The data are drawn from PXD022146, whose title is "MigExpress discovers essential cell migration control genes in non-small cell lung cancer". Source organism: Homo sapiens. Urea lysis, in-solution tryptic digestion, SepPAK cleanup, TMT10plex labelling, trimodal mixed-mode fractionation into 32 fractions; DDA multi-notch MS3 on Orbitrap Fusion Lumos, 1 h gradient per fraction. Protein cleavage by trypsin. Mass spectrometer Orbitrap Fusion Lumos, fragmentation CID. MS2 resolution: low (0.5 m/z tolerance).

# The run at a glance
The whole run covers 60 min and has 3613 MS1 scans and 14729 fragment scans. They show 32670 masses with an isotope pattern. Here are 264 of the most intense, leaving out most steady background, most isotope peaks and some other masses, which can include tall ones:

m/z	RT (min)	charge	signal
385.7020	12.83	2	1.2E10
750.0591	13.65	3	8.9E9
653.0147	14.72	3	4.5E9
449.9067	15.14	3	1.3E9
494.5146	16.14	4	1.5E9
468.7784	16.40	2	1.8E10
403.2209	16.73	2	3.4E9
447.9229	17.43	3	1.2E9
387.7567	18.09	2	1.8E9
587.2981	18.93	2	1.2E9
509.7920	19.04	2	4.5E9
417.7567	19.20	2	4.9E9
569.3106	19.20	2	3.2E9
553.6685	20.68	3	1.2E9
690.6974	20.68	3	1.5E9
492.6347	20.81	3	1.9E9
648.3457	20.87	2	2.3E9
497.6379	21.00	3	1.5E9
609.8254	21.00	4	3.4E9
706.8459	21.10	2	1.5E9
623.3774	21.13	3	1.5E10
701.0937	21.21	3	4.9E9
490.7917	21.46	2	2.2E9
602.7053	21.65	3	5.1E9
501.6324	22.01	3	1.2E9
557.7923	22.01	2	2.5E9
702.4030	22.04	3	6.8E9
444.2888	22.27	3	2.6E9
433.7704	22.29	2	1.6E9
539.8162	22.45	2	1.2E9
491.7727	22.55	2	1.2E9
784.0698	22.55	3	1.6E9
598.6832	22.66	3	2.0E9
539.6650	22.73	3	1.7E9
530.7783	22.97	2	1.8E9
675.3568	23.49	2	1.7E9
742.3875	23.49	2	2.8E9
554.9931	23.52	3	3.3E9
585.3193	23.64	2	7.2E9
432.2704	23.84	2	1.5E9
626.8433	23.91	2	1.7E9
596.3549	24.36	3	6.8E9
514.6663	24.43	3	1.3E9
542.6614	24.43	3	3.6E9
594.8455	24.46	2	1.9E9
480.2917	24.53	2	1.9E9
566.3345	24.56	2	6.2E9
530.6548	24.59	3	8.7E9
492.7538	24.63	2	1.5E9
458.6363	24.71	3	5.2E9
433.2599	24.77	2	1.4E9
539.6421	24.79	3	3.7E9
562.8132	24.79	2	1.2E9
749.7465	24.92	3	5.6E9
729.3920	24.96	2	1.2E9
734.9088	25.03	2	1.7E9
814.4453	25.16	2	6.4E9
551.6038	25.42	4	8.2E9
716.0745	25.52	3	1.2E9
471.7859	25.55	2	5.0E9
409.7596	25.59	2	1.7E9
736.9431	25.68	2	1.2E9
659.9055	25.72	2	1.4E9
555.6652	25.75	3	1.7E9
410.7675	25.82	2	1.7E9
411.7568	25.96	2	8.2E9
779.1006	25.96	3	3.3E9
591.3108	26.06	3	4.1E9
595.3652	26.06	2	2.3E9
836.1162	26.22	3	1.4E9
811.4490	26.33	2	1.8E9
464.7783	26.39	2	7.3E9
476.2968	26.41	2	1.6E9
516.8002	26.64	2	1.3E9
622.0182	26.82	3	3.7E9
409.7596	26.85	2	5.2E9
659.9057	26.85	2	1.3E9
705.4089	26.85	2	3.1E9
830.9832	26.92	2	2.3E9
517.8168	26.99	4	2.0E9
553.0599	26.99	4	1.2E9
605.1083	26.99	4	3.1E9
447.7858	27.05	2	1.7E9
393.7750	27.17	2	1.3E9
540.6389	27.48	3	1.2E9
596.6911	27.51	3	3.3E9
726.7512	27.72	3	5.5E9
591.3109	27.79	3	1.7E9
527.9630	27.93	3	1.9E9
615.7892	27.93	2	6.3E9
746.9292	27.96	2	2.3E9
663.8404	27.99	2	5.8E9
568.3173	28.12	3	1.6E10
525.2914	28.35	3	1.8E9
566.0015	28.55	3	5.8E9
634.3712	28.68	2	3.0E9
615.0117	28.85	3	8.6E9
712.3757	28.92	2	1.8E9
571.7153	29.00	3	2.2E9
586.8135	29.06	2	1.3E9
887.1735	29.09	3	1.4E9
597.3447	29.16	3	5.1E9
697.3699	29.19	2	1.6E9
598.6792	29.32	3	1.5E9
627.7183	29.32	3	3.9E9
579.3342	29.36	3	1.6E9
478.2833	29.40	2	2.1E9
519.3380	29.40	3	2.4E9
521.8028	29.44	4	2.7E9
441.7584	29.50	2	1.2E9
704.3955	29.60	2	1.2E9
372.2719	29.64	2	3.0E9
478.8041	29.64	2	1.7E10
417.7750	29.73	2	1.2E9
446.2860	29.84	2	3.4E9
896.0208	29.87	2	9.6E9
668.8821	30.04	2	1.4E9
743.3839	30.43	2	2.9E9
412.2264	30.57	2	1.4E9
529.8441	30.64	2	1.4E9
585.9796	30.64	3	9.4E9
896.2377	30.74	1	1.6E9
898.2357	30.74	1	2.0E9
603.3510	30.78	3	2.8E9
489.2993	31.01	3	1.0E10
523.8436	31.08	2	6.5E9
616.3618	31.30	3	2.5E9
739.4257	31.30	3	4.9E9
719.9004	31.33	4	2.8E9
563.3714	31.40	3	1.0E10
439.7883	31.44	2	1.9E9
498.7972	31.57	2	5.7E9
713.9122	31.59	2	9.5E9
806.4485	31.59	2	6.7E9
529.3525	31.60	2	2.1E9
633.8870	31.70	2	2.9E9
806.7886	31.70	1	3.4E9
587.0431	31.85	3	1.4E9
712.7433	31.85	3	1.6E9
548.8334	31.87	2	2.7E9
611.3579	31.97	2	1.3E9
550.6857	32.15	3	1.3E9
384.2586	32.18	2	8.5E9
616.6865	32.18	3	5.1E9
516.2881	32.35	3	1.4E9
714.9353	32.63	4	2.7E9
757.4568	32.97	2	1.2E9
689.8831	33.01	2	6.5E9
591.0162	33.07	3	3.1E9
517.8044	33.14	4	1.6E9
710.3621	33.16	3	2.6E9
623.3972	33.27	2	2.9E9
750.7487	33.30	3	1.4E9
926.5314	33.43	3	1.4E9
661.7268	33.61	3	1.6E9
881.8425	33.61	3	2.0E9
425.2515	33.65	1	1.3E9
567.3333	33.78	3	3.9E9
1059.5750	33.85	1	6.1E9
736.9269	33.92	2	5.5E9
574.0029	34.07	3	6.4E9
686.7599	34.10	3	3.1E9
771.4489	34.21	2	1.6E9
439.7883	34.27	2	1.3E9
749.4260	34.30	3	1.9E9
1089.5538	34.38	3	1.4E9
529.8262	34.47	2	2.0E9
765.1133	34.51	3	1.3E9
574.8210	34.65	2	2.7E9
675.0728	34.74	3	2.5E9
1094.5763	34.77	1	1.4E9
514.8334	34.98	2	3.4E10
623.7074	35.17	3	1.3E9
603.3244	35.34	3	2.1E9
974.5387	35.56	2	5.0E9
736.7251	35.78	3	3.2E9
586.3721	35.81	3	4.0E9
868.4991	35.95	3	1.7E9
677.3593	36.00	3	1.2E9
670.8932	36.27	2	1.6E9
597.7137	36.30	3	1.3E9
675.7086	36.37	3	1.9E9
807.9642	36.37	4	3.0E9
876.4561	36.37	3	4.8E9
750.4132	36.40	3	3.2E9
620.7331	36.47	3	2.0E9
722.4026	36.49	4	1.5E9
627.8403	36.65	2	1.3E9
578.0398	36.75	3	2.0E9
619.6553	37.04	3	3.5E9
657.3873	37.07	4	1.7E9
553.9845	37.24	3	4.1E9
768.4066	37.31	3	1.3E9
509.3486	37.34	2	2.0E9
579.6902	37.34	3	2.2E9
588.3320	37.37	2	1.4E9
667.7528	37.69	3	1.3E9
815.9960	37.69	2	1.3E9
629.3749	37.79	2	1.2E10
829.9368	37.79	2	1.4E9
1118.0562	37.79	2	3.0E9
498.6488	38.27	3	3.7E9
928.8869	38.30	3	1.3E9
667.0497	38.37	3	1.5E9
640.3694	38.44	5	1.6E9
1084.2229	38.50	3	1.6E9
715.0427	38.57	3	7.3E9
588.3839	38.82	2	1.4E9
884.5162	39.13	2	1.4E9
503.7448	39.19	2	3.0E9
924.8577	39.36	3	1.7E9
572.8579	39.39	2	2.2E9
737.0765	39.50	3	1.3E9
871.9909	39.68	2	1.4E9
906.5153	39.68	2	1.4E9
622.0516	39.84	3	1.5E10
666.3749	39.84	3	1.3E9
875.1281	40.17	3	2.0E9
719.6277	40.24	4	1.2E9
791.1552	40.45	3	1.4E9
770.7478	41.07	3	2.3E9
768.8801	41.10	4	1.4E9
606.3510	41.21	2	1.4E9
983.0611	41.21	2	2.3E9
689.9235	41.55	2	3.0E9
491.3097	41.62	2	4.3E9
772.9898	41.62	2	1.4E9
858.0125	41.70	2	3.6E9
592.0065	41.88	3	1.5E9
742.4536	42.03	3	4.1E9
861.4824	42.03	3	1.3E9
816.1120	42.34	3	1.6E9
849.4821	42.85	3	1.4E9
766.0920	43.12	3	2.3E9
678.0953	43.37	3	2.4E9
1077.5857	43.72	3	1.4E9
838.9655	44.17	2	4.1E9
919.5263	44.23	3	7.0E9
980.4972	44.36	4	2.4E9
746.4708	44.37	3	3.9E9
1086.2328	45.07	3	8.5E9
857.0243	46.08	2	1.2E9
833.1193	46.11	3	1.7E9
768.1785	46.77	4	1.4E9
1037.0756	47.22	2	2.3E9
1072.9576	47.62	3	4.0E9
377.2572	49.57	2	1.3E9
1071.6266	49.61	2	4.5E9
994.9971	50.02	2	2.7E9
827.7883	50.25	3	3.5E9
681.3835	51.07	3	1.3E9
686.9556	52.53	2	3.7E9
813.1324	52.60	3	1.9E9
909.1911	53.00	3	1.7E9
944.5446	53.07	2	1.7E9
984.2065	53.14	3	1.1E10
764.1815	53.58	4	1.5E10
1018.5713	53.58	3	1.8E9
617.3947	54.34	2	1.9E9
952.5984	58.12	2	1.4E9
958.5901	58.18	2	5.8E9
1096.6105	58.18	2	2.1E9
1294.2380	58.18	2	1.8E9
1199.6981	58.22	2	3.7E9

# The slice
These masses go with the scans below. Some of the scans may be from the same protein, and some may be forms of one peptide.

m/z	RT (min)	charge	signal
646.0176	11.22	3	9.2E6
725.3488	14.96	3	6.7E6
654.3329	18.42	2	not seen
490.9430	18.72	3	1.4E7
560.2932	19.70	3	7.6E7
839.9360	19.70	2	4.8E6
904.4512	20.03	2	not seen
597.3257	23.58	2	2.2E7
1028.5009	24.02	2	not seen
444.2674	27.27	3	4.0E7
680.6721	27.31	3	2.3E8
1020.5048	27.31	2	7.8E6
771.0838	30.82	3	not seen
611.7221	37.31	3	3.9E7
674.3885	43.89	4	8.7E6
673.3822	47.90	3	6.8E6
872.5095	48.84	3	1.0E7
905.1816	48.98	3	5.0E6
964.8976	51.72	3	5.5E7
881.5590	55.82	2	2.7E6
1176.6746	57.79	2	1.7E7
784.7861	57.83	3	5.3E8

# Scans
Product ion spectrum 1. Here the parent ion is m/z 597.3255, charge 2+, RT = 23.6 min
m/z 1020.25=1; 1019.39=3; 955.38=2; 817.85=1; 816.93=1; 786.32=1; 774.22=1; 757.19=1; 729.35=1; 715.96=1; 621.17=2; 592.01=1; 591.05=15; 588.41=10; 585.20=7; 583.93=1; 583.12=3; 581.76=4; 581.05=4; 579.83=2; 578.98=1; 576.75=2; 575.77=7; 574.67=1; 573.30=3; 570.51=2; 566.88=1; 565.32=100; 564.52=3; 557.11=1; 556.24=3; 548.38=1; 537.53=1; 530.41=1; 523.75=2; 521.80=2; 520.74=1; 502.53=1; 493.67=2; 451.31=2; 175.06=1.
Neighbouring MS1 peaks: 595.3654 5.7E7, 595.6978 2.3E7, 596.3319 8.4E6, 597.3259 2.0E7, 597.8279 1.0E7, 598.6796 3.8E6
Best match: [TMT6plex]-TIEALM[Oxidation]DR
Match probability: 60%
Alternatives: another sequence or form, probability 40%
Source protein: Small ribosomal subunit protein bS6m (MRPS6, P82932), if the peptide is right
Peak assignments:
- 556.24: b(3)-17
- 573.30: b(3)
- 588.41: precursor-18^2+
- 1019.39: b(7)
- 1020.25: b(7) isotope

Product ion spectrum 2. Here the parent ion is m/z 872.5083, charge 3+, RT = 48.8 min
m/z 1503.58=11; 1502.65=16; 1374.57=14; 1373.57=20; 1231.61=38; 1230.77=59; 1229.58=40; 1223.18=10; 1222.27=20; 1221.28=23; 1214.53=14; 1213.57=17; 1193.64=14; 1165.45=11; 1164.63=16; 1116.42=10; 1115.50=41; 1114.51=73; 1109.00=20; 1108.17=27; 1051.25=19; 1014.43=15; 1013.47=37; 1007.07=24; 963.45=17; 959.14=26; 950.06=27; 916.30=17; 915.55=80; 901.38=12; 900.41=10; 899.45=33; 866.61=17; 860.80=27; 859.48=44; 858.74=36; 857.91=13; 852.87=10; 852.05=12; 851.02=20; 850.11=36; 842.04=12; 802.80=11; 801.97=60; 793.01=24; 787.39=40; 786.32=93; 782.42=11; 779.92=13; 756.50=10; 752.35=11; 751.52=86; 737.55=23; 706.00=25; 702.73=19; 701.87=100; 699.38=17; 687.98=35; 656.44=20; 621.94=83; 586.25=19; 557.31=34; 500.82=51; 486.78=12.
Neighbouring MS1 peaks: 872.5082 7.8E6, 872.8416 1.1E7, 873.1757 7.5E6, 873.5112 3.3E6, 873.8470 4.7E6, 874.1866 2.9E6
Best match: [TMT6plex]-GIK[TMT6plex]NELEC[Carbamidomethyl]VTNISLANIIR
Match probability: 99%
Source protein: Actin-binding protein WASF1 (WASF1, Q92558)
Peak assignments:
- 500.82: b(5)^2+
- 557.31: b(6)^2+
- 586.25: y(5)
- 621.94: b(7)^2+
- 699.38: y(6)
- 701.87: b(8)^2+
- 751.52: b(9)^2+
- 786.32: y(7)
- 787.39: y(7) isotope
- 793.01: b(10)-18^2+
- 801.97: b(10)^2+
- 858.74: b(11)^2+
- 866.61: precursor-18^3+
- 899.45: y(8)
- 900.41: y(8) isotope
- 915.55: b(12)^2+
- 950.06: b(13)-18^2+
- 959.14: b(13)^2+
- 1013.47: y(9)
- 1014.43: y(9) isotope
- 1051.25: b(15)^2+
- 1108.17: b(16)^2+
- 1114.51: y(10)
- 1115.50: y(10) isotope
- 1164.63: b(17)^2+
- 1213.57: y(11)
- 1214.53: y(11) isotope
- 1221.28: b(18)^2+
- 1373.57: y(12)
- 1374.57: y(12) isotope
- 1502.65: y(13)
- 1503.58: y(13) isotope

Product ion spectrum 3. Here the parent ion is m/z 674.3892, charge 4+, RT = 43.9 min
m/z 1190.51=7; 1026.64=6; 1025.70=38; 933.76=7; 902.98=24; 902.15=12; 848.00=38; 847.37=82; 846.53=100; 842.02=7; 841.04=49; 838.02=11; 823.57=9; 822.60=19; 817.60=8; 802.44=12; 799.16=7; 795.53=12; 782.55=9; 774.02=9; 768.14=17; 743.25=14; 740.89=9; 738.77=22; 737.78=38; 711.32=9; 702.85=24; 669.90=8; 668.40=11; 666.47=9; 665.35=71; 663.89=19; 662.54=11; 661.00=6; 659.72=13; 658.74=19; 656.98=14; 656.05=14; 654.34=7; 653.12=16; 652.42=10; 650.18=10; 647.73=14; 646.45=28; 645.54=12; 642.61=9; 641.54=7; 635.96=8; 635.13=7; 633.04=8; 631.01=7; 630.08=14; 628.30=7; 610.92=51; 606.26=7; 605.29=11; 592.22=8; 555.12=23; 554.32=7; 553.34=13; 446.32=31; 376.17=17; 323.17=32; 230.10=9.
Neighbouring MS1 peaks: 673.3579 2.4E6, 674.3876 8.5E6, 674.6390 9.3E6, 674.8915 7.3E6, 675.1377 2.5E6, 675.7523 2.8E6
Best match: [TMT6plex]-YNQLK[TMT6plex]DAIAQAEMDLK[TMT6plex]R
Match probability: 99%
Source protein: Calcium uniporter protein, mitochondrial (MCU, Q8NE86)
Peak assignments:
- 323.17: y(3)^2+
- 446.32: y(5)^2+
- 553.34: b(5)^2+
- 628.30: y(3)-17
- 635.13: b(3)
- 645.54: y(3)
- 669.90: precursor-18^4+
- 702.85: b(8)^2+ or y(10)^2+
- 737.78: y(11)^2+
- 795.53: y(12)^2+
- 802.44: b(10)^2+
- 838.02: b(11)^2+
- 841.04: b(16)^3+
- 902.98: b(12)^2+
- 1025.70: b(14)^2+

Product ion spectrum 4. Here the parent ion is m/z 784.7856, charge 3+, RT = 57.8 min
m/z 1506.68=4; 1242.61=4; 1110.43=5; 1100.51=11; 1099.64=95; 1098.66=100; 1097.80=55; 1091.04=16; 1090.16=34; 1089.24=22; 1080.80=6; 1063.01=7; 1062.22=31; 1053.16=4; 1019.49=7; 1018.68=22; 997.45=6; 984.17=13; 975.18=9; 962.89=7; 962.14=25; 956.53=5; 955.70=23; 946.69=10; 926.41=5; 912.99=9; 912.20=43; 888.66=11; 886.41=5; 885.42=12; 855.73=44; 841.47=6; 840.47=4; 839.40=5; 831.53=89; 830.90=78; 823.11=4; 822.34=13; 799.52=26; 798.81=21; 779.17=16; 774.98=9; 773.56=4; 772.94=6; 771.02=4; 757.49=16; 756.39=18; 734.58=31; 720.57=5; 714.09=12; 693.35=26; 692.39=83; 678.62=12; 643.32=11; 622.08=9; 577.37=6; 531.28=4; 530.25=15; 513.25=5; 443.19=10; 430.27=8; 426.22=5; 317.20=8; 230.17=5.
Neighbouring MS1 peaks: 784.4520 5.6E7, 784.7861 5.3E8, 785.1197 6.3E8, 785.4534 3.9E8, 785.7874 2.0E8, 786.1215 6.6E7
Best match: [TMT6plex]-SIFDFSALK[TMT6plex]ELLSGPNR
Match probability: 99%
Source protein: Phosphoglucomutase-1 (PGM1, P36871)
Peak assignments:
- 317.20: b(1)
- 426.22: y(4)-17
- 430.27: b(2)
- 443.19: y(4)
- 513.25: y(5)-17
- 530.25: y(5)
- 531.28: y(5) isotope
- 577.37: b(3)
- 622.08: y(9)^2+
- 643.32: y(6)
- 678.62: y(10)^2+
- 692.39: b(4)
- 693.35: b(4) isotope
- 714.09: y(11)^2+
- 734.58: b(9)^2+
- 756.39: y(7)
- 779.17: precursor-18^3+
- 798.81: b(10)^2+
- 830.90: y(13)^2+
- 839.40: b(5)
- 855.73: b(11)^2+
- 885.42: y(8)
- 886.41: y(8) isotope
- 888.66: y(14)^2+
- 912.20: b(12)^2+
- 926.41: b(6)
- 946.69: b(13)-18^2+
- 955.70: b(13)^2+
- 962.14: y(15)^2+
- 975.18: b(14)-18^2+
- 984.17: b(14)^2+
- 997.45: b(7)
- 1018.68: y(16)^2+
- 1080.80: b(16)-18^2+
- 1110.43: b(8)
- 1242.61: y(9)

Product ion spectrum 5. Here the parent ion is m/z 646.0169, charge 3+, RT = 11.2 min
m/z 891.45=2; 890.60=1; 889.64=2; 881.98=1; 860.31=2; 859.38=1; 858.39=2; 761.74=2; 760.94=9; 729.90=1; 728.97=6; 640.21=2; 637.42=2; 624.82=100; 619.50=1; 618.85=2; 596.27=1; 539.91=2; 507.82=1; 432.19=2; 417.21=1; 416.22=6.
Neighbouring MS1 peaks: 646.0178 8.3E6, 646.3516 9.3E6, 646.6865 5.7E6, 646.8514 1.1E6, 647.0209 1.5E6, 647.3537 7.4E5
Best match: [TMT6plex]-SK[TMT6plex]M[Oxidation]QEQQADLQR
Match probability: 90%
Source protein: Dynactin subunit 1 (DCTN1, Q14203)
Peak assignments:
- 416.22: y(3)
- 417.21: y(3) isotope
- 640.21: precursor-18^3+
- 760.94: b(9)^2+

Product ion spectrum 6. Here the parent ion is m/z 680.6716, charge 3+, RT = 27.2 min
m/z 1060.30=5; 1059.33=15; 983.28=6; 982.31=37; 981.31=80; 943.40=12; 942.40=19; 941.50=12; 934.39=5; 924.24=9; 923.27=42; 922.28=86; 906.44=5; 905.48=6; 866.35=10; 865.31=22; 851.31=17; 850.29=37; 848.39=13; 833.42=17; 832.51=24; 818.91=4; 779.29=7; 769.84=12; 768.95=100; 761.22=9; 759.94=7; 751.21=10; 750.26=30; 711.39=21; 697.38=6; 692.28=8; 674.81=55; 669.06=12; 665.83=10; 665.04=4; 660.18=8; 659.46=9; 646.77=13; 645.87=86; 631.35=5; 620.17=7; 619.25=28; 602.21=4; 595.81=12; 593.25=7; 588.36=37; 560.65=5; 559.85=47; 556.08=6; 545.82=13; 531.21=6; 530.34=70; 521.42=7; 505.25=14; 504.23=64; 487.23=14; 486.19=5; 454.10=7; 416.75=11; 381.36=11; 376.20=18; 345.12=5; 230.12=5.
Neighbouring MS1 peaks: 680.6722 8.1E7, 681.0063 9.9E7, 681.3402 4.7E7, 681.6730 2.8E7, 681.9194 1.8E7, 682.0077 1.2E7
Best match: [TMT6plex]-DFTVSAMHGDMDQK[TMT6plex]
Match probability: 99%
Source protein: Eukaryotic initiation factor 4A-I (EIF4A1, P60842)
Peak assignments:
- 345.12: b(1)
- 376.20: y(1)
- 486.19: y(2)-18
- 487.23: y(2)-17
- 504.23: y(2)
- 505.25: y(2) isotope
- 530.34: y(7)^2+
- 559.85: b(8)^2+
- 588.36: b(9)^2+
- 593.25: b(3)
- 595.81: y(8)^2+
- 602.21: y(3)-17
- 619.25: y(3)
- 620.17: y(3) isotope
- 631.35: y(9)^2+
- 645.87: b(10)^2+
- 665.83: y(10)-18^2+
- 692.28: b(4)
- 711.39: b(11)^2+
- 750.26: y(4)
- 751.21: y(4) isotope
- 761.22: b(5)-18
- 768.95: b(12)^2+
- 779.29: b(5)
- 848.39: y(13)^2+
- 850.29: b(6)
- 851.31: b(6) isotope
- 865.31: y(5)
- 866.35: y(5) isotope
- 922.28: y(6)
- 923.27: y(6) isotope
- 981.31: b(7)
- 982.31: b(7) isotope
- 1059.33: y(7)
- 1060.30: y(7) isotope

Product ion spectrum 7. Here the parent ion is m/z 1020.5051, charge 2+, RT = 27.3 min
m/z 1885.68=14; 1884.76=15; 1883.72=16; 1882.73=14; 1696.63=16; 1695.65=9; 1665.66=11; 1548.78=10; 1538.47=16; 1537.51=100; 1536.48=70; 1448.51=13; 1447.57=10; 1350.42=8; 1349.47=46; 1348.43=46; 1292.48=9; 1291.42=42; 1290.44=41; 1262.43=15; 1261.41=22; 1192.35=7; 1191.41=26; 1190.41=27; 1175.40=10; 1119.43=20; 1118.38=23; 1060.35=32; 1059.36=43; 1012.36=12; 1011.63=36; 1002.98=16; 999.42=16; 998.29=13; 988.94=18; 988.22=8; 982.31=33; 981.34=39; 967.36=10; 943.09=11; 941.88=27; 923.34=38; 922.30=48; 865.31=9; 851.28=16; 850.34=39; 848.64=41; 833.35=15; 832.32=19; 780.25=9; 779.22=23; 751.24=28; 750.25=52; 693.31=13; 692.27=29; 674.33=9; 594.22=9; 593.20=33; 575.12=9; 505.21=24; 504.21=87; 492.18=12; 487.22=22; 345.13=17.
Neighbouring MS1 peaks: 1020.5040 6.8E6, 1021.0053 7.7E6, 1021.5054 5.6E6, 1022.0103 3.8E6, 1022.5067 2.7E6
The same neutral mass as scan 6, in a different charge state and at about the same time. The peaks in common include that scan's b(6), b(7), y(2), y(4), y(5), y(6), y(7) and y(13)^2+.
Best match: [TMT6plex]-DFTVSAMHGDMDQK[TMT6plex]
Match probability: 99%
Source protein: Eukaryotic initiation factor 4A-I (EIF4A1, P60842)
Peak assignments:
- 345.13: b(1)
- 487.22: y(2)-17
- 492.18: b(2)
- 504.21: y(2)
- 505.21: y(2) isotope
- 575.12: b(3)-18
- 593.20: b(3)
- 594.22: b(3) isotope
- 674.33: b(4)-18
- 692.27: b(4)
- 693.31: b(4) isotope
- 750.25: y(4)
- 779.22: b(5)
- 780.25: b(5) isotope
- 832.32: b(6)-18
- 848.64: y(13)^2+
- 850.34: b(6)
- 851.28: b(6) isotope
- 865.31: y(5)
- 922.30: y(6)
- 981.34: b(7)
- 1011.63: precursor-18^2+
- 1012.36: precursor-17^2+
- 1059.36: y(7)
- 1060.35: y(7) isotope
- 1118.38: b(8)
- 1119.43: b(8) isotope
- 1175.40: b(9)
- 1190.41: y(8)
- 1191.41: y(8) isotope
- 1261.41: y(9)
- 1262.43: y(9) isotope
- 1290.44: b(10)
- 1291.42: b(10) isotope
- 1348.43: y(10)
- 1349.47: y(10) isotope
- 1447.57: y(11)
- 1536.48: b(12)
- 1695.65: y(13)

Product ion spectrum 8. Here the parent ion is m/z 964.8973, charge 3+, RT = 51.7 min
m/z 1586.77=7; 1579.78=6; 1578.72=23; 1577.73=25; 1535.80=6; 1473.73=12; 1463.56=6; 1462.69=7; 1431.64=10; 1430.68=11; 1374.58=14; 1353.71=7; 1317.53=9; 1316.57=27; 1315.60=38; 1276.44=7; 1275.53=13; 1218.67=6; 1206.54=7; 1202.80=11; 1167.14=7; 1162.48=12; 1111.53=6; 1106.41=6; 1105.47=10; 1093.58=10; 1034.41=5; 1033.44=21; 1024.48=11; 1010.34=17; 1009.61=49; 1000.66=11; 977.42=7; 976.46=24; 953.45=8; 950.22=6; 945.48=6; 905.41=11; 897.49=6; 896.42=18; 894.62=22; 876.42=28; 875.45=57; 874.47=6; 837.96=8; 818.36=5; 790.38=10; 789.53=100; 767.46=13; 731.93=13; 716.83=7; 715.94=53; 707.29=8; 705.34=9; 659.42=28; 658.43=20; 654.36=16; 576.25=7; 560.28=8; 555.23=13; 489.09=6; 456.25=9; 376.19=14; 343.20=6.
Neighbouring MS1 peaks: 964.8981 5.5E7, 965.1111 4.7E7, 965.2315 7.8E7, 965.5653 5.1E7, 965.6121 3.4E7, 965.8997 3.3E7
Best match: [TMT6plex]-VRELFVQSEIFPLETPAFAIK[TMT6plex]
Match probability: 99%
Source protein: GMP synthase [glutamine-hydrolyzing] (GMPS, P49915)
Peak assignments:
- 376.19: y(1)
- 560.28: y(3)
- 658.43: y(10)^2+
- 659.42: b(9)^2+
- 715.94: b(10)^2+
- 731.93: y(11)^2+
- 789.53: b(11)^2+
- 837.96: b(12)^2+
- 874.47: b(5)
- 875.45: y(6)
- 876.42: y(6) isotope
- 894.62: b(13)^2+
- 896.42: y(14)^2+
- 945.48: a(6)
- 976.46: y(7)
- 977.42: y(7) isotope
- 1000.66: b(15)-18^2+
- 1009.61: b(15)^2+
- 1010.34: y(16)^2+
- 1093.58: b(17)^2+
- 1105.47: y(8)
- 1106.41: y(8) isotope
- 1167.14: b(18)^2+
- 1202.80: b(19)^2+
- 1218.67: y(9)
- 1315.60: y(10)
- 1316.57: y(10) isotope
- 1430.68: b(10)
- 1431.64: b(10) isotope
- 1462.69: y(11)
- 1463.56: y(11) isotope
- 1577.73: b(11)
- 1578.72: b(11) isotope

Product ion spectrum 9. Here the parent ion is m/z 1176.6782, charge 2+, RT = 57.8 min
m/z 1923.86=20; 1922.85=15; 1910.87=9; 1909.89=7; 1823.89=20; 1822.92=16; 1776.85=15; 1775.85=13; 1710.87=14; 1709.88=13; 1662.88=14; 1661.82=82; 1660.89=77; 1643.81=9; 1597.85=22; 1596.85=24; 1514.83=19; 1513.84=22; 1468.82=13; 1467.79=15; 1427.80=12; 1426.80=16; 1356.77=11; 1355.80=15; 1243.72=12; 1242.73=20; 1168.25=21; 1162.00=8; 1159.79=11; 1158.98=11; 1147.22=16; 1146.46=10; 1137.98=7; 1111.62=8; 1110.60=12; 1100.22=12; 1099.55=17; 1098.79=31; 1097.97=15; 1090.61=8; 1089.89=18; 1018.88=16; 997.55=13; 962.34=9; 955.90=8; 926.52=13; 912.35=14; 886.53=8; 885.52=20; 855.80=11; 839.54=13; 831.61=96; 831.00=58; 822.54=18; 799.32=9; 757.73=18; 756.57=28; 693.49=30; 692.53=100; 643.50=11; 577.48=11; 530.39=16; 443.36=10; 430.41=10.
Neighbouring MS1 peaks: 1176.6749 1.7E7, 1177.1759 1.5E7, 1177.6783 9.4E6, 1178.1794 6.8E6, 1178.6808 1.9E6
Same neutral mass as scan 4, in a different charge state and at about the same time. Shared peaks include that scan's b(5), b(6), b(7), b(8), b(13)^2+, y(8), y(9) and y(13)^2+.
Best match: [TMT6plex]-SIFDFSALK[TMT6plex]ELLSGPNR
Match probability: 99%
Source protein: Phosphoglucomutase-1 (PGM1, P36871)
Peak assignments:
- 443.36: y(8)^2+ or y(4)
- 692.53: b(4)
- 693.49: b(4) isotope
- 831.00: y(13)^2+
- 839.54: b(5)
- 885.52: y(8)
- 886.53: y(8) isotope
- 926.52: b(6)
- 955.90: b(13)^2+
- 997.55: b(7)
- 1110.60: b(8)
- 1111.62: b(8) isotope
- 1242.73: y(9)
- 1243.72: y(9) isotope
- 1355.80: y(10)
- 1356.77: y(10) isotope
- 1426.80: y(11)
- 1427.80: y(11) isotope
- 1467.79: b(9)
- 1468.82: b(9) isotope
- 1513.84: y(12)
- 1514.83: y(12) isotope
- 1596.85: b(10)
- 1597.85: b(10) isotope
- 1660.89: y(13)
- 1661.82: y(13) isotope
- 1709.88: b(11)
- 1710.87: b(11) isotope
- 1775.85: y(14)
- 1776.85: y(14) isotope
- 1822.92: b(12)
- 1823.89: b(12) isotope
- 1909.89: b(13)
- 1910.87: b(13) isotope

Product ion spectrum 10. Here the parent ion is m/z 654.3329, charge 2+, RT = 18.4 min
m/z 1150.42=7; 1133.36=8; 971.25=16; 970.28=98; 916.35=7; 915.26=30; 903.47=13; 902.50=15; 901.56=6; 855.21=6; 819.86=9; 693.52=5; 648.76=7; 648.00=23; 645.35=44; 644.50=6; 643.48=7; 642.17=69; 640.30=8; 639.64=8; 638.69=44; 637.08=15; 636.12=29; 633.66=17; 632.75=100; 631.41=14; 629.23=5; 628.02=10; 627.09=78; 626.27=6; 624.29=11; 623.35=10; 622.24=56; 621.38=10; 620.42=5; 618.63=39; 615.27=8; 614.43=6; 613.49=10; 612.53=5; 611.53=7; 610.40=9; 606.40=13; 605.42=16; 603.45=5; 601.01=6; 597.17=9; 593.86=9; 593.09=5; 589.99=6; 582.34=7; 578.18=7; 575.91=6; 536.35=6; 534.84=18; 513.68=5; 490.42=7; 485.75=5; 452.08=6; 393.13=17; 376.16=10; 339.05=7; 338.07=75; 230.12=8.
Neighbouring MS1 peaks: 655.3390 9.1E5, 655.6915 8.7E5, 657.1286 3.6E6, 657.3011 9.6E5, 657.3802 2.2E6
Best match: [TMT6plex]-YPHVEDYR
Match probability: 99%
Source protein: Proteasome activator complex subunit 3 (PSME3, P61289)
Peak assignments:
- 338.07: y(2)
- 393.13: b(1)
- 627.09: b(3)
- 628.02: b(3) isotope
- 645.35: precursor-18^2+
- 855.21: b(5)
- 915.26: y(7)
- 916.35: y(7) isotope
- 970.28: b(6)
- 971.25: b(6) isotope
- 1133.36: b(7)

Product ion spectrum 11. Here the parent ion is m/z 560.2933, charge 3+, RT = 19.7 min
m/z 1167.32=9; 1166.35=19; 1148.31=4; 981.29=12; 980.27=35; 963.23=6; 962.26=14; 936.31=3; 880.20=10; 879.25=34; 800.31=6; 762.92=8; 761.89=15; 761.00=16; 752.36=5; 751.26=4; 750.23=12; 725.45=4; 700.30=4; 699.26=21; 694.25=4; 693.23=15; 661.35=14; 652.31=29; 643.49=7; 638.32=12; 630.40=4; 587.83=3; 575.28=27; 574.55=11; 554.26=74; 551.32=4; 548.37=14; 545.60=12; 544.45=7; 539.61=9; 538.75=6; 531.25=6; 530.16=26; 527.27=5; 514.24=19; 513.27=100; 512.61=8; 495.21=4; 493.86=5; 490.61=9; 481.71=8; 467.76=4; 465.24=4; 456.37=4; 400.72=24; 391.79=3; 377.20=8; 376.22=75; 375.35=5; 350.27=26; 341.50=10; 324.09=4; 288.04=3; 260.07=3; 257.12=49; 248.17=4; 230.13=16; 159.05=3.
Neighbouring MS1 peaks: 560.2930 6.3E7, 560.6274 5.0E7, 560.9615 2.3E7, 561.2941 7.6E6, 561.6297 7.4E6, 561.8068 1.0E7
Best match: [TMT6plex]-GGGEYGETWHK[TMT6plex]
Match probability: 99%
Source protein: Prolyl endopeptidase (PREP, P48147)
Peak assignments:
- 159.05: imm W
- 257.12: y(2)^2+
- 350.27: y(3)^2+
- 376.22: y(1)
- 377.20: y(1) isotope
- 400.72: y(4)^2+
- 465.24: y(5)^2+
- 481.71: b(8)-18^2+
- 490.61: b(8)^2+
- 493.86: y(6)^2+
- 495.21: y(2)-18
- 513.27: y(2)
- 514.24: y(2) isotope
- 530.16: b(4)
- 531.25: b(4) isotope
- 554.26: precursor-18^3+
- 575.28: y(7)^2+
- 652.31: b(10)^2+
- 693.23: b(5)
- 694.25: b(5) isotope
- 699.26: y(3)
- 700.30: y(3) isotope
- 750.23: b(6)
- 751.26: b(6) isotope
- 800.31: y(4)
- 879.25: b(7)
- 880.20: b(7) isotope
- 980.27: b(8)
- 981.29: b(8) isotope
- 1166.35: b(9)
- 1167.32: b(9) isotope

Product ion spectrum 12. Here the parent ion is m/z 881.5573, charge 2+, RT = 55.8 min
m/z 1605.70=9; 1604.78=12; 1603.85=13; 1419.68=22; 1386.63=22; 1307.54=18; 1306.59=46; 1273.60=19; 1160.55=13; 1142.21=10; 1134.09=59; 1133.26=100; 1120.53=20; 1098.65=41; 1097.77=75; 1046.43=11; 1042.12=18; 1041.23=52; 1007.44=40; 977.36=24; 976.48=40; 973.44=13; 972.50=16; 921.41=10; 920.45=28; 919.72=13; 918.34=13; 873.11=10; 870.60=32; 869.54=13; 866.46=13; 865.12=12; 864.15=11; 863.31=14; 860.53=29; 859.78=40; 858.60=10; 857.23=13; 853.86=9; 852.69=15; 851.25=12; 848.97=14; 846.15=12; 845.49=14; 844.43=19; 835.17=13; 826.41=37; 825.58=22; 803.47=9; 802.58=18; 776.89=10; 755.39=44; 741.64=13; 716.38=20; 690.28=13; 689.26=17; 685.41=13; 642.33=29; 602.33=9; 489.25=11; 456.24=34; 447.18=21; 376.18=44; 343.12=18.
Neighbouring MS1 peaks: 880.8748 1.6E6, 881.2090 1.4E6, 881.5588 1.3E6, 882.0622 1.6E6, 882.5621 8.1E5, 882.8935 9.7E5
Best match: [TMT6plex]-LIWLYQNLIK[TMT6plex]
Match probability: 99%
Source protein: Ubiquitin-protein ligase E3C (UBE3C, Q15386)
Peak assignments:
- 343.12: b(1)
- 376.18: y(1)
- 456.24: b(2)
- 489.25: y(2)
- 602.33: y(3)
- 642.33: b(3)
- 716.38: y(4)
- 755.39: b(4)
- 844.43: y(5)
- 918.34: b(5)
- 1007.44: y(6)
- 1046.43: b(6)
- 1120.53: y(7)
- 1160.55: b(7)
- 1273.60: b(8)
- 1306.59: y(8)
- 1307.54: y(8) isotope
- 1386.63: b(9)
- 1419.68: y(9)

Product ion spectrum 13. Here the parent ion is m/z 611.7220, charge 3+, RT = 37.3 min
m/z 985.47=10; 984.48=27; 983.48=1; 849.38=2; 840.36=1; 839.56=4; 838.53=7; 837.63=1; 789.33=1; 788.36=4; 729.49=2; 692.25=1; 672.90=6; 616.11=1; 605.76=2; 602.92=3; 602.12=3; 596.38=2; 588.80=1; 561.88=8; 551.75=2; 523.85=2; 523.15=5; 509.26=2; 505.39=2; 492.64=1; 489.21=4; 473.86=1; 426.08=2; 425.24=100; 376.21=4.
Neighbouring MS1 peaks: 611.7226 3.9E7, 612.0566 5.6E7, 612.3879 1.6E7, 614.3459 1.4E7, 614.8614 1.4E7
Best match: [TMT6plex]-K[TMT6plex]FDPVGEILK[TMT6plex]
Match probability: 99%
Source protein: Little elongation complex subunit 2 (ICE2, Q659A1)
Peak assignments:
- 376.21: y(1)
- 425.24: b(3)^2+
- 489.21: y(2)
- 523.15: b(5)^2+
- 672.90: b(8)^2+
- 729.49: b(9)^2+
- 788.36: y(5)
- 789.33: y(5) isotope
- 984.48: y(7)
- 985.47: y(7) isotope

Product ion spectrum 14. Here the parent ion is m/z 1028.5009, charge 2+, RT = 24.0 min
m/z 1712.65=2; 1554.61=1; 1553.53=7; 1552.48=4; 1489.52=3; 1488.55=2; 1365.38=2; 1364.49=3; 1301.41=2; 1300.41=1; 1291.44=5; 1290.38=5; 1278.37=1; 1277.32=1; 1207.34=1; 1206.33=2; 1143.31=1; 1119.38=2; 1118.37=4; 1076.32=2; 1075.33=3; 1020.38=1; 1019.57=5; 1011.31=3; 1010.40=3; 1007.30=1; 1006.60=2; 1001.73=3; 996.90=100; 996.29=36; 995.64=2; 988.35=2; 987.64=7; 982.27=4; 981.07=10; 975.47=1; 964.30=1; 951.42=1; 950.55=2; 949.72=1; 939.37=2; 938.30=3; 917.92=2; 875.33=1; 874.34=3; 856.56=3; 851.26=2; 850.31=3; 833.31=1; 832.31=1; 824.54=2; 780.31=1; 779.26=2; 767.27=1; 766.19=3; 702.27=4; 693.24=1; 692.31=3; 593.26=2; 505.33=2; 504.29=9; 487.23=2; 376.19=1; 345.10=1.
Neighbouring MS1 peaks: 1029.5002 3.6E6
Against scan 7, this peptide measures about 15.99 Da heavier. The peaks in common include scan 7's b(4), b(5), b(6), b(8), b(10) and y(2). Shifted by that mass: scan 7's b(12) to 1552.48, y(4) to 766.19, y(6) to 938.30, y(7) to 1075.33, y(10) to 1364.49.
Best match: [TMT6plex]-DFTVSAMHGDM[Oxidation]DQK[TMT6plex]
Match probability: 99%
Source protein: Eukaryotic initiation factor 4A-I (EIF4A1, P60842)
Peak assignments:
- 504.29: y(2)
- 505.33: y(2) isotope
- 692.31: b(4)
- 693.24: b(4) isotope
- 766.19: y(4)
- 767.27: y(4) isotope
- 779.26: b(5)
- 850.31: b(6)
- 851.26: b(6) isotope
- 938.30: y(6)
- 939.37: y(6) isotope
- 1019.57: precursor-18^2+
- 1075.33: y(7)
- 1076.32: y(7) isotope
- 1118.37: b(8)
- 1119.38: b(8) isotope
- 1290.38: b(10)
- 1364.49: y(10)
- 1365.38: y(10) isotope
- 1552.48: b(12)

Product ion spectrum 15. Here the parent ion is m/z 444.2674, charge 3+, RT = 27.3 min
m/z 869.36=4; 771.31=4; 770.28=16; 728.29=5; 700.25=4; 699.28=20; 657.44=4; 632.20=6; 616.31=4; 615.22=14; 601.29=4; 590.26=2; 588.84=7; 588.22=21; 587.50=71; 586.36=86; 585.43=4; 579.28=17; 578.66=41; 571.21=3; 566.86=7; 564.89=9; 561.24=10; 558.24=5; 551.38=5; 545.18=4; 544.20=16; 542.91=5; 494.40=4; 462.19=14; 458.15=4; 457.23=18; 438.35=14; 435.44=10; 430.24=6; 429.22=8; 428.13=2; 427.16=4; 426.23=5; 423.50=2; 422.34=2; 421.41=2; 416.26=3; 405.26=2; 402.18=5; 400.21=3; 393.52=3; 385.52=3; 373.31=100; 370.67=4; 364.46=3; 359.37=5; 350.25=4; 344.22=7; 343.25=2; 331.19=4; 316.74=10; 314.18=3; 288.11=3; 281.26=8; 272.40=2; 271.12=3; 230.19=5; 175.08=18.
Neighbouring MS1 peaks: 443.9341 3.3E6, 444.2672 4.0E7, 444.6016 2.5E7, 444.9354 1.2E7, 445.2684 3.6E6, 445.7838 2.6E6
Best match: [TMT6plex]-NIELAVMRR
Match probability: 99%
Source protein: Proteasome subunit alpha type-7 (PSMA7, O14818)
Peak assignments:
- 175.08: y(1)
- 281.26: y(4)^2+
- 316.74: y(5)^2+
- 331.19: y(2)
- 344.22: b(1)
- 373.31: y(6)^2+
- 435.44: b(6)^2+
- 457.23: b(2)
- 458.15: b(2) isotope
- 462.19: y(3)
- 494.40: y(8)^2+
- 544.20: y(4)-17
- 545.18: y(4)-17 isotope
- 558.24: a(3)
- 561.24: y(4)
- 578.66: b(8)^2+
- 586.36: b(3)
- 615.22: y(5)-17
- 616.31: y(5)-17 isotope
- 632.20: y(5)
- 699.28: b(4)
- 700.25: b(4) isotope
- 770.28: b(5)
- 771.31: b(5) isotope
- 869.36: b(6)

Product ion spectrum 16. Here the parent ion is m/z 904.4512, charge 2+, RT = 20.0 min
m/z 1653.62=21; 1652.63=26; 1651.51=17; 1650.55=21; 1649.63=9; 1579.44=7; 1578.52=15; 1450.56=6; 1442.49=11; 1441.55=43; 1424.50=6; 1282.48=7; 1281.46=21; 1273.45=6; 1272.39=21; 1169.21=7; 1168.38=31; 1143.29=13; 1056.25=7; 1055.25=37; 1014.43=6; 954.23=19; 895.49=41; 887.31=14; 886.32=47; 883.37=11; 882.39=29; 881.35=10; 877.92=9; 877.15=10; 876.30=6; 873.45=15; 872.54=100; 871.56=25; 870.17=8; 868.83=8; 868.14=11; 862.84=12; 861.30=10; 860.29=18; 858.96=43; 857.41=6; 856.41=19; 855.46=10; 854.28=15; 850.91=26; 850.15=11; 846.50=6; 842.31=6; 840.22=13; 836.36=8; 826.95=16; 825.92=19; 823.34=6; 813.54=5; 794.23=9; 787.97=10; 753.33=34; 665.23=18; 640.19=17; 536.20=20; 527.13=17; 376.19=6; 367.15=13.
Best match: [TMT6plex]-HC[Carbamidomethyl]LLTC[Carbamidomethyl]EEC[Carbamidomethyl]K[TMT6plex]
Match probability: 99%
Source protein: OCIA domain-containing protein 2 (OCIAD2, Q56VL3)
Peak assignments:
- 367.15: b(1)
- 376.19: y(1)
- 527.13: b(2)
- 536.20: y(2)
- 640.19: b(3)
- 665.23: y(3)
- 753.33: b(4)
- 794.23: y(4)
- 836.36: b(5)-18
- 854.28: b(5)
- 855.46: b(5) isotope
- 895.49: precursor-18^2+
- 954.23: y(5)
- 1014.43: b(6)
- 1055.25: y(6)
- 1056.25: y(6) isotope
- 1143.29: b(7)
- 1168.38: y(7)
- 1169.21: y(7) isotope
- 1272.39: b(8)
- 1273.45: b(8) isotope
- 1281.46: y(8)
- 1282.48: y(8) isotope
- 1424.50: y(9)-17
- 1441.55: y(9)
- 1442.49: y(9) isotope

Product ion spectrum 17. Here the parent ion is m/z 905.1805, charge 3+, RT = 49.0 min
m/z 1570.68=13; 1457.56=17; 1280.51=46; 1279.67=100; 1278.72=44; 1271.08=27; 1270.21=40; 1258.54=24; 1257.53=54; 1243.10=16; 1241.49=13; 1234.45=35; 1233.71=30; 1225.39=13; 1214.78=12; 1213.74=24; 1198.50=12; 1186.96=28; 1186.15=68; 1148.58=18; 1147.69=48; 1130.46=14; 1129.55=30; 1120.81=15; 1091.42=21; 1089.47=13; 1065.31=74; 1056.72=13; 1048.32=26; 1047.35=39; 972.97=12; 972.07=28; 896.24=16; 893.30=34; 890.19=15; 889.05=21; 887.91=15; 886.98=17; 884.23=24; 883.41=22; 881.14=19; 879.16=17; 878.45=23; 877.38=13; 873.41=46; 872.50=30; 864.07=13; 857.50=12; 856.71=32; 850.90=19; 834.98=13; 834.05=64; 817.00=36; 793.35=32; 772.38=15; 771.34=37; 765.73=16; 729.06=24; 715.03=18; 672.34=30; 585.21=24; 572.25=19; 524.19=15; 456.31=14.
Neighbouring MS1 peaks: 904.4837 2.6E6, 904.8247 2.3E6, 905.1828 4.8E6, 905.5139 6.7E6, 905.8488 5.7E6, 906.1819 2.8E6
Best match: [TMT6plex]-LLEGEESRISLPLPNFSSLNLR
Match probability: 99%
Source protein: Vimentin (VIM, P08670)
Peak assignments:
- 456.31: b(2)
- 524.19: y(9)^2+
- 572.25: b(8)^2+
- 585.21: b(3) or y(5)-17
- 672.34: b(10)^2+
- 771.34: b(5)
- 772.38: b(5) isotope
- 834.05: b(13)^2+
- 864.07: y(15)^2+
- 873.41: b(14)-18^2+
- 972.07: y(17)^2+
- 1047.35: y(9)
- 1048.32: y(9) isotope
- 1056.72: b(17)^2+
- 1065.31: y(19)^2+
- 1129.55: y(20)^2+
- 1147.69: b(19)-18^2+
- 1186.15: y(21)^2+
- 1213.74: b(20)^2+
- 1257.53: y(11)
- 1258.54: y(11) isotope
- 1270.21: b(21)^2+
- 1457.56: y(13)
- 1570.68: y(14)

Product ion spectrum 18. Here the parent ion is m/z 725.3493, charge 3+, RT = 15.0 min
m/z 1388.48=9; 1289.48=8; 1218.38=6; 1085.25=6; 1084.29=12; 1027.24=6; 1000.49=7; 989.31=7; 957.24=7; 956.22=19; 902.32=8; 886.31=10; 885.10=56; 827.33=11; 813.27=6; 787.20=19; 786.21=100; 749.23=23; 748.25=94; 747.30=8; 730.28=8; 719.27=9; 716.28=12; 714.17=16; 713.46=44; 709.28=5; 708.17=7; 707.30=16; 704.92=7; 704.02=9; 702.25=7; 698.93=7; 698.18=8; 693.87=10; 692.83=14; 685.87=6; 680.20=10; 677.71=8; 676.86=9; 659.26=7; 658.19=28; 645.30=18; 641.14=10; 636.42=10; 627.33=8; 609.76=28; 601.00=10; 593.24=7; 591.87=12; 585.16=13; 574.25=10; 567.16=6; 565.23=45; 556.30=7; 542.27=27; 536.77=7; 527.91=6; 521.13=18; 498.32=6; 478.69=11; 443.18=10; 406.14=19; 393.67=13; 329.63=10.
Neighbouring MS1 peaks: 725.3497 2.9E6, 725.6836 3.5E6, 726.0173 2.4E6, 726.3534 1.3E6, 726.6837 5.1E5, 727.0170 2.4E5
Best match: [TMT6plex]-GPNSYPGSTGAAVGAHDAC[Carbamidomethyl]R
Match probability: 99%
Source protein: Afadin (AFDN, P55196)
Peak assignments:
- 329.63: y(5)^2+
- 393.67: y(7)^2+
- 406.14: y(3)
- 443.18: y(8)^2+
- 478.69: y(9)^2+
- 521.13: y(4)
- 565.23: b(10)-18^2+
- 567.16: b(4)-18
- 574.25: b(10)^2+
- 585.16: b(4)
- 593.24: y(12)^2+
- 609.76: b(11)^2+
- 636.42: b(12)-18^2+ or y(13)^2+
- 641.14: y(5)-17
- 645.30: b(12)^2+
- 658.19: y(5)
- 659.26: y(5) isotope
- 685.87: b(13)-18^2+
- 713.46: y(15)^2+
- 719.27: precursor-18^3+
- 730.28: b(5)-18
- 748.25: b(5)
- 749.23: b(5) isotope
- 786.21: y(7)
- 787.20: y(7) isotope
- 827.33: b(16)^2+ or b(6)-18
- 885.10: b(17)^2+
- 902.32: b(7)
- 956.22: y(9)
- 957.24: y(9) isotope
- 989.31: b(8)
- 1000.49: b(19)^2+
- 1027.24: y(10)
- 1084.29: y(11)
- 1085.25: y(11) isotope
- 1218.38: b(11)
- 1289.48: b(12)
- 1388.48: b(13)

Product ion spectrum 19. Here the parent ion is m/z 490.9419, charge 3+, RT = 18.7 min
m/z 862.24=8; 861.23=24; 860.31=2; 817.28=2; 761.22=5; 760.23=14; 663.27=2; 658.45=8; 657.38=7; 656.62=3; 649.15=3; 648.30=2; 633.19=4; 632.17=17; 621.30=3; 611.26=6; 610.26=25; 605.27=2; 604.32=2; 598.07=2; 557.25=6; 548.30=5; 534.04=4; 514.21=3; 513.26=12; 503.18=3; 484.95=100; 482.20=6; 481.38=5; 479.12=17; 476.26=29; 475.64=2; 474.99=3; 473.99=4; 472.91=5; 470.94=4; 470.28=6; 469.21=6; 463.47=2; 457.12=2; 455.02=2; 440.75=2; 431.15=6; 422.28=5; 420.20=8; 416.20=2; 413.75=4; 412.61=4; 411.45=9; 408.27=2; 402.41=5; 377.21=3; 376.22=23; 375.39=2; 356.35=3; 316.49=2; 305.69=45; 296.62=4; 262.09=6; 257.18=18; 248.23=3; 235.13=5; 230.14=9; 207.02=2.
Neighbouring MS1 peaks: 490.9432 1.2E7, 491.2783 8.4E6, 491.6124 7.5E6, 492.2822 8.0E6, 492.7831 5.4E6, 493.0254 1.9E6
Best match: not identified

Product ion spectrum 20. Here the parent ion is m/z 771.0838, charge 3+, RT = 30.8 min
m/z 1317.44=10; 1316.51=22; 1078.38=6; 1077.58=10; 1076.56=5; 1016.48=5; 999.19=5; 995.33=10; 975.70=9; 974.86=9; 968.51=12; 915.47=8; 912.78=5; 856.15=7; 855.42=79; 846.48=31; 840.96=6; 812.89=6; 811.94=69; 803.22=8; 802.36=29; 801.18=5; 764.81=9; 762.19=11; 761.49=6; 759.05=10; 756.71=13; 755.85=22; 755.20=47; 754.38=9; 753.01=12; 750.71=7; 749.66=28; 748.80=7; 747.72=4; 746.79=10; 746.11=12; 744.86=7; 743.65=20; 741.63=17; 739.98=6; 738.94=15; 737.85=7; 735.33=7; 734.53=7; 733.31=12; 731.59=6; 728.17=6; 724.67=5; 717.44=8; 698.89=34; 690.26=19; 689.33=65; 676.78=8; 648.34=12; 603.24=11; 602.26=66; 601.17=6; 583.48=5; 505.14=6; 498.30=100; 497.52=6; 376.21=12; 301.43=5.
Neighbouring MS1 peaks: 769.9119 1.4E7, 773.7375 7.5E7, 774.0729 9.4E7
Best match: [TMT6plex]-FRSPYDGNETLLSPEK[TMT6plex]
Match probability: 99%
Source protein: Queuine tRNA-ribosyltransferase catalytic subunit 1 (QTRT1, Q9BXR0)
Peak assignments:
- 376.21: y(1)
- 498.30: b(6)^2+
- 505.14: y(2)
- 602.26: y(3)
- 648.34: b(9)^2+
- 689.33: y(4)
- 690.26: y(4) isotope
- 698.89: b(10)^2+
- 717.44: b(4)
- 746.79: b(11)-17^2+ or b(11)-18^2+
- 755.20: b(11)^2+
- 802.36: y(5)
- 803.22: y(5) isotope
- 811.94: b(12)^2+
- 846.48: y(13)^2+
- 855.42: b(13)^2+
- 915.47: y(6)
- 995.33: b(6)
- 1016.48: y(7)
- 1316.51: y(10)
- 1317.44: y(10) isotope

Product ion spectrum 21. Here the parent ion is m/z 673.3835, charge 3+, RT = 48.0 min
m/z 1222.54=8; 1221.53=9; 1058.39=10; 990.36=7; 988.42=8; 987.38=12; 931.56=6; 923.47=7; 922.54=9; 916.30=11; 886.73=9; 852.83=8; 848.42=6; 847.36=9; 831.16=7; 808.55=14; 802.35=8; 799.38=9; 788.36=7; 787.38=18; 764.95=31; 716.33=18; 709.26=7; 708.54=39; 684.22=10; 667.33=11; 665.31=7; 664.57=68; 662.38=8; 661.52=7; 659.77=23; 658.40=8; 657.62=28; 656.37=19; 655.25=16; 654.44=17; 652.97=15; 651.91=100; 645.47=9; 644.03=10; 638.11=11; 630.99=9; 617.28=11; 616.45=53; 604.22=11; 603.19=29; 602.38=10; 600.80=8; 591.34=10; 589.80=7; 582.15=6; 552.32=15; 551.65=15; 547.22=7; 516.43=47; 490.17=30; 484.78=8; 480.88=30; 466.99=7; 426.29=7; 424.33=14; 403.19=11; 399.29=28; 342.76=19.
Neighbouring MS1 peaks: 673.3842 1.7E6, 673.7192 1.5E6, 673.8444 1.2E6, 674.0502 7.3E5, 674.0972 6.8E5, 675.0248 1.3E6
Best match: [TMT6plex]-FLGHLYAAEALISLDR
Match probability: 99%
Source protein: CCR4-NOT transcription complex subunit 10 (CNOT10, Q9H9A5)
Peak assignments:
- 342.76: b(4)^2+
- 399.29: b(5)^2+
- 403.19: y(3)
- 480.88: b(6)^2+
- 490.17: y(4) or b(2)
- 516.43: b(7)^2+
- 547.22: b(3)
- 551.65: b(8)^2+
- 602.38: y(11)-18^2+
- 603.19: y(5)
- 604.22: y(5) isotope
- 616.45: b(9)^2+
- 651.91: b(10)^2+
- 684.22: b(4)
- 708.54: b(11)^2+
- 716.33: y(6)
- 764.95: y(14)^2+ or b(12)^2+
- 787.38: y(7)
- 788.36: y(7) isotope
- 799.38: b(13)-18^2+
- 808.55: b(13)^2+
- 916.30: y(8)
- 922.54: b(15)^2+
- 987.38: y(9)
- 988.42: y(9) isotope
- 1058.39: y(10)
- 1221.53: y(11)
- 1222.54: y(11) isotope

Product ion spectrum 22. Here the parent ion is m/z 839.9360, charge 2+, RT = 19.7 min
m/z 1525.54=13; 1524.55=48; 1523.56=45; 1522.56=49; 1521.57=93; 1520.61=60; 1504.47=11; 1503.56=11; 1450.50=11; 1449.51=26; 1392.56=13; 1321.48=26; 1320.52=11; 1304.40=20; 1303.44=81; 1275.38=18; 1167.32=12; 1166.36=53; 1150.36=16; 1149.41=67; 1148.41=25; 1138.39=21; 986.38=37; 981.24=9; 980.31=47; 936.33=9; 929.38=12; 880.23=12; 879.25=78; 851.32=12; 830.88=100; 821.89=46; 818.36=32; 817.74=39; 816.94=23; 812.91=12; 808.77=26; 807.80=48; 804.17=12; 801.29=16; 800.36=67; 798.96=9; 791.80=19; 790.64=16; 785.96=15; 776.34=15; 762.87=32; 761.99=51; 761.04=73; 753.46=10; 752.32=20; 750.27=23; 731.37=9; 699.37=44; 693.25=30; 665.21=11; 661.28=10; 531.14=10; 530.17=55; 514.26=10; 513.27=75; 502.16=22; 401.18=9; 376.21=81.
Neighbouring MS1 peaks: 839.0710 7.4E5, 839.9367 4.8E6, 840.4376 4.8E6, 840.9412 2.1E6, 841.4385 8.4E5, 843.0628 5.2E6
The same neutral mass as scan 11, in a different charge state and at about the same time. Recurring here: scan 11's b(6), b(7), b(8), b(9), y(1), y(2), y(3) and y(4).
Best match: [TMT6plex]-GGGEYGETWHK[TMT6plex]
Match probability: 99%
Source protein: Prolyl endopeptidase (PREP, P48147)
Peak assignments:
- 376.21: y(1)
- 401.18: b(3)
- 502.16: a(4)
- 513.27: y(2)
- 514.26: y(2) isotope
- 530.17: b(4)
- 531.14: b(4) isotope
- 665.21: a(5)
- 693.25: b(5)
- 699.37: y(3)
- 750.27: b(6)
- 800.36: y(4)
- 801.29: y(4) isotope
- 830.88: precursor-18^2+
- 851.32: a(7)
- 879.25: b(7)
- 880.23: b(7) isotope
- 929.38: y(5)
- 980.31: b(8)
- 981.24: b(8) isotope
- 986.38: y(6)
- 1138.39: a(9)
- 1148.41: b(9)-18
- 1149.41: y(7)
- 1150.36: y(7) isotope
- 1166.36: b(9)
- 1167.32: b(9) isotope
- 1303.44: b(10)
- 1304.40: b(10) isotope
- 1392.56: y(10)

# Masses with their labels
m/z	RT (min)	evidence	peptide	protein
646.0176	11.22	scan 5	[TMT6plex]-SK[TMT6plex]M[Oxidation]QEQQADLQR	DCTN1
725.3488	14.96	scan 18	[TMT6plex]-GPNSYPGSTGAAVGAHDAC[Carbamidomethyl]R	AFDN
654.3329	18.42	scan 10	[TMT6plex]-YPHVEDYR	PSME3
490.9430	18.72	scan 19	unknown	-
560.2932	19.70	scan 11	[TMT6plex]-GGGEYGETWHK[TMT6plex]	PREP
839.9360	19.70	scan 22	[TMT6plex]-GGGEYGETWHK[TMT6plex]	PREP
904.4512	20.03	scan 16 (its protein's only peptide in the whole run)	[TMT6plex]-HC[Carbamidomethyl]LLTC[Carbamidomethyl]EEC[Carbamidomethyl]K[TMT6plex]	OCIAD2 (rests on one peptide)
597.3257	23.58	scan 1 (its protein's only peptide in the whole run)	[TMT6plex]-TIEALM[Oxidation]DR (uncertain)	MRPS6, if the peptide is right (rests on one peptide)
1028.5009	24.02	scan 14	[TMT6plex]-DFTVSAMHGDM[Oxidation]DQK[TMT6plex]	EIF4A1
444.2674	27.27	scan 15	[TMT6plex]-NIELAVMRR	PSMA7
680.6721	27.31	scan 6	[TMT6plex]-DFTVSAMHGDMDQK[TMT6plex]	EIF4A1
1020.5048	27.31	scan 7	[TMT6plex]-DFTVSAMHGDMDQK[TMT6plex]	EIF4A1
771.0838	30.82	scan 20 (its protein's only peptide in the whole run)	[TMT6plex]-FRSPYDGNETLLSPEK[TMT6plex]	QTRT1 (rests on one peptide)
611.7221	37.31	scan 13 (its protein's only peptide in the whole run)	[TMT6plex]-K[TMT6plex]FDPVGEILK[TMT6plex]	ICE2 (rests on one peptide)
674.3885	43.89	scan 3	[TMT6plex]-YNQLK[TMT6plex]DAIAQAEMDLK[TMT6plex]R	MCU
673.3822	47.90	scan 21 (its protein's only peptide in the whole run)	[TMT6plex]-FLGHLYAAEALISLDR	CNOT10 (rests on one peptide)
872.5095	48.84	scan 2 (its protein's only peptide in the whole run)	[TMT6plex]-GIK[TMT6plex]NELEC[Carbamidomethyl]VTNISLANIIR	WASF1 (rests on one peptide)
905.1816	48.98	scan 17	[TMT6plex]-LLEGEESRISLPLPNFSSLNLR	VIM
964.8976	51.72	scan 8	[TMT6plex]-VRELFVQSEIFPLETPAFAIK[TMT6plex]	GMPS
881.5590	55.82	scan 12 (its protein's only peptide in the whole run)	[TMT6plex]-LIWLYQNLIK[TMT6plex]	UBE3C (rests on one peptide)
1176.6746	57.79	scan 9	[TMT6plex]-SIFDFSALK[TMT6plex]ELLSGPNR	PGM1
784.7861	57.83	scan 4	[TMT6plex]-SIFDFSALK[TMT6plex]ELLSGPNR	PGM1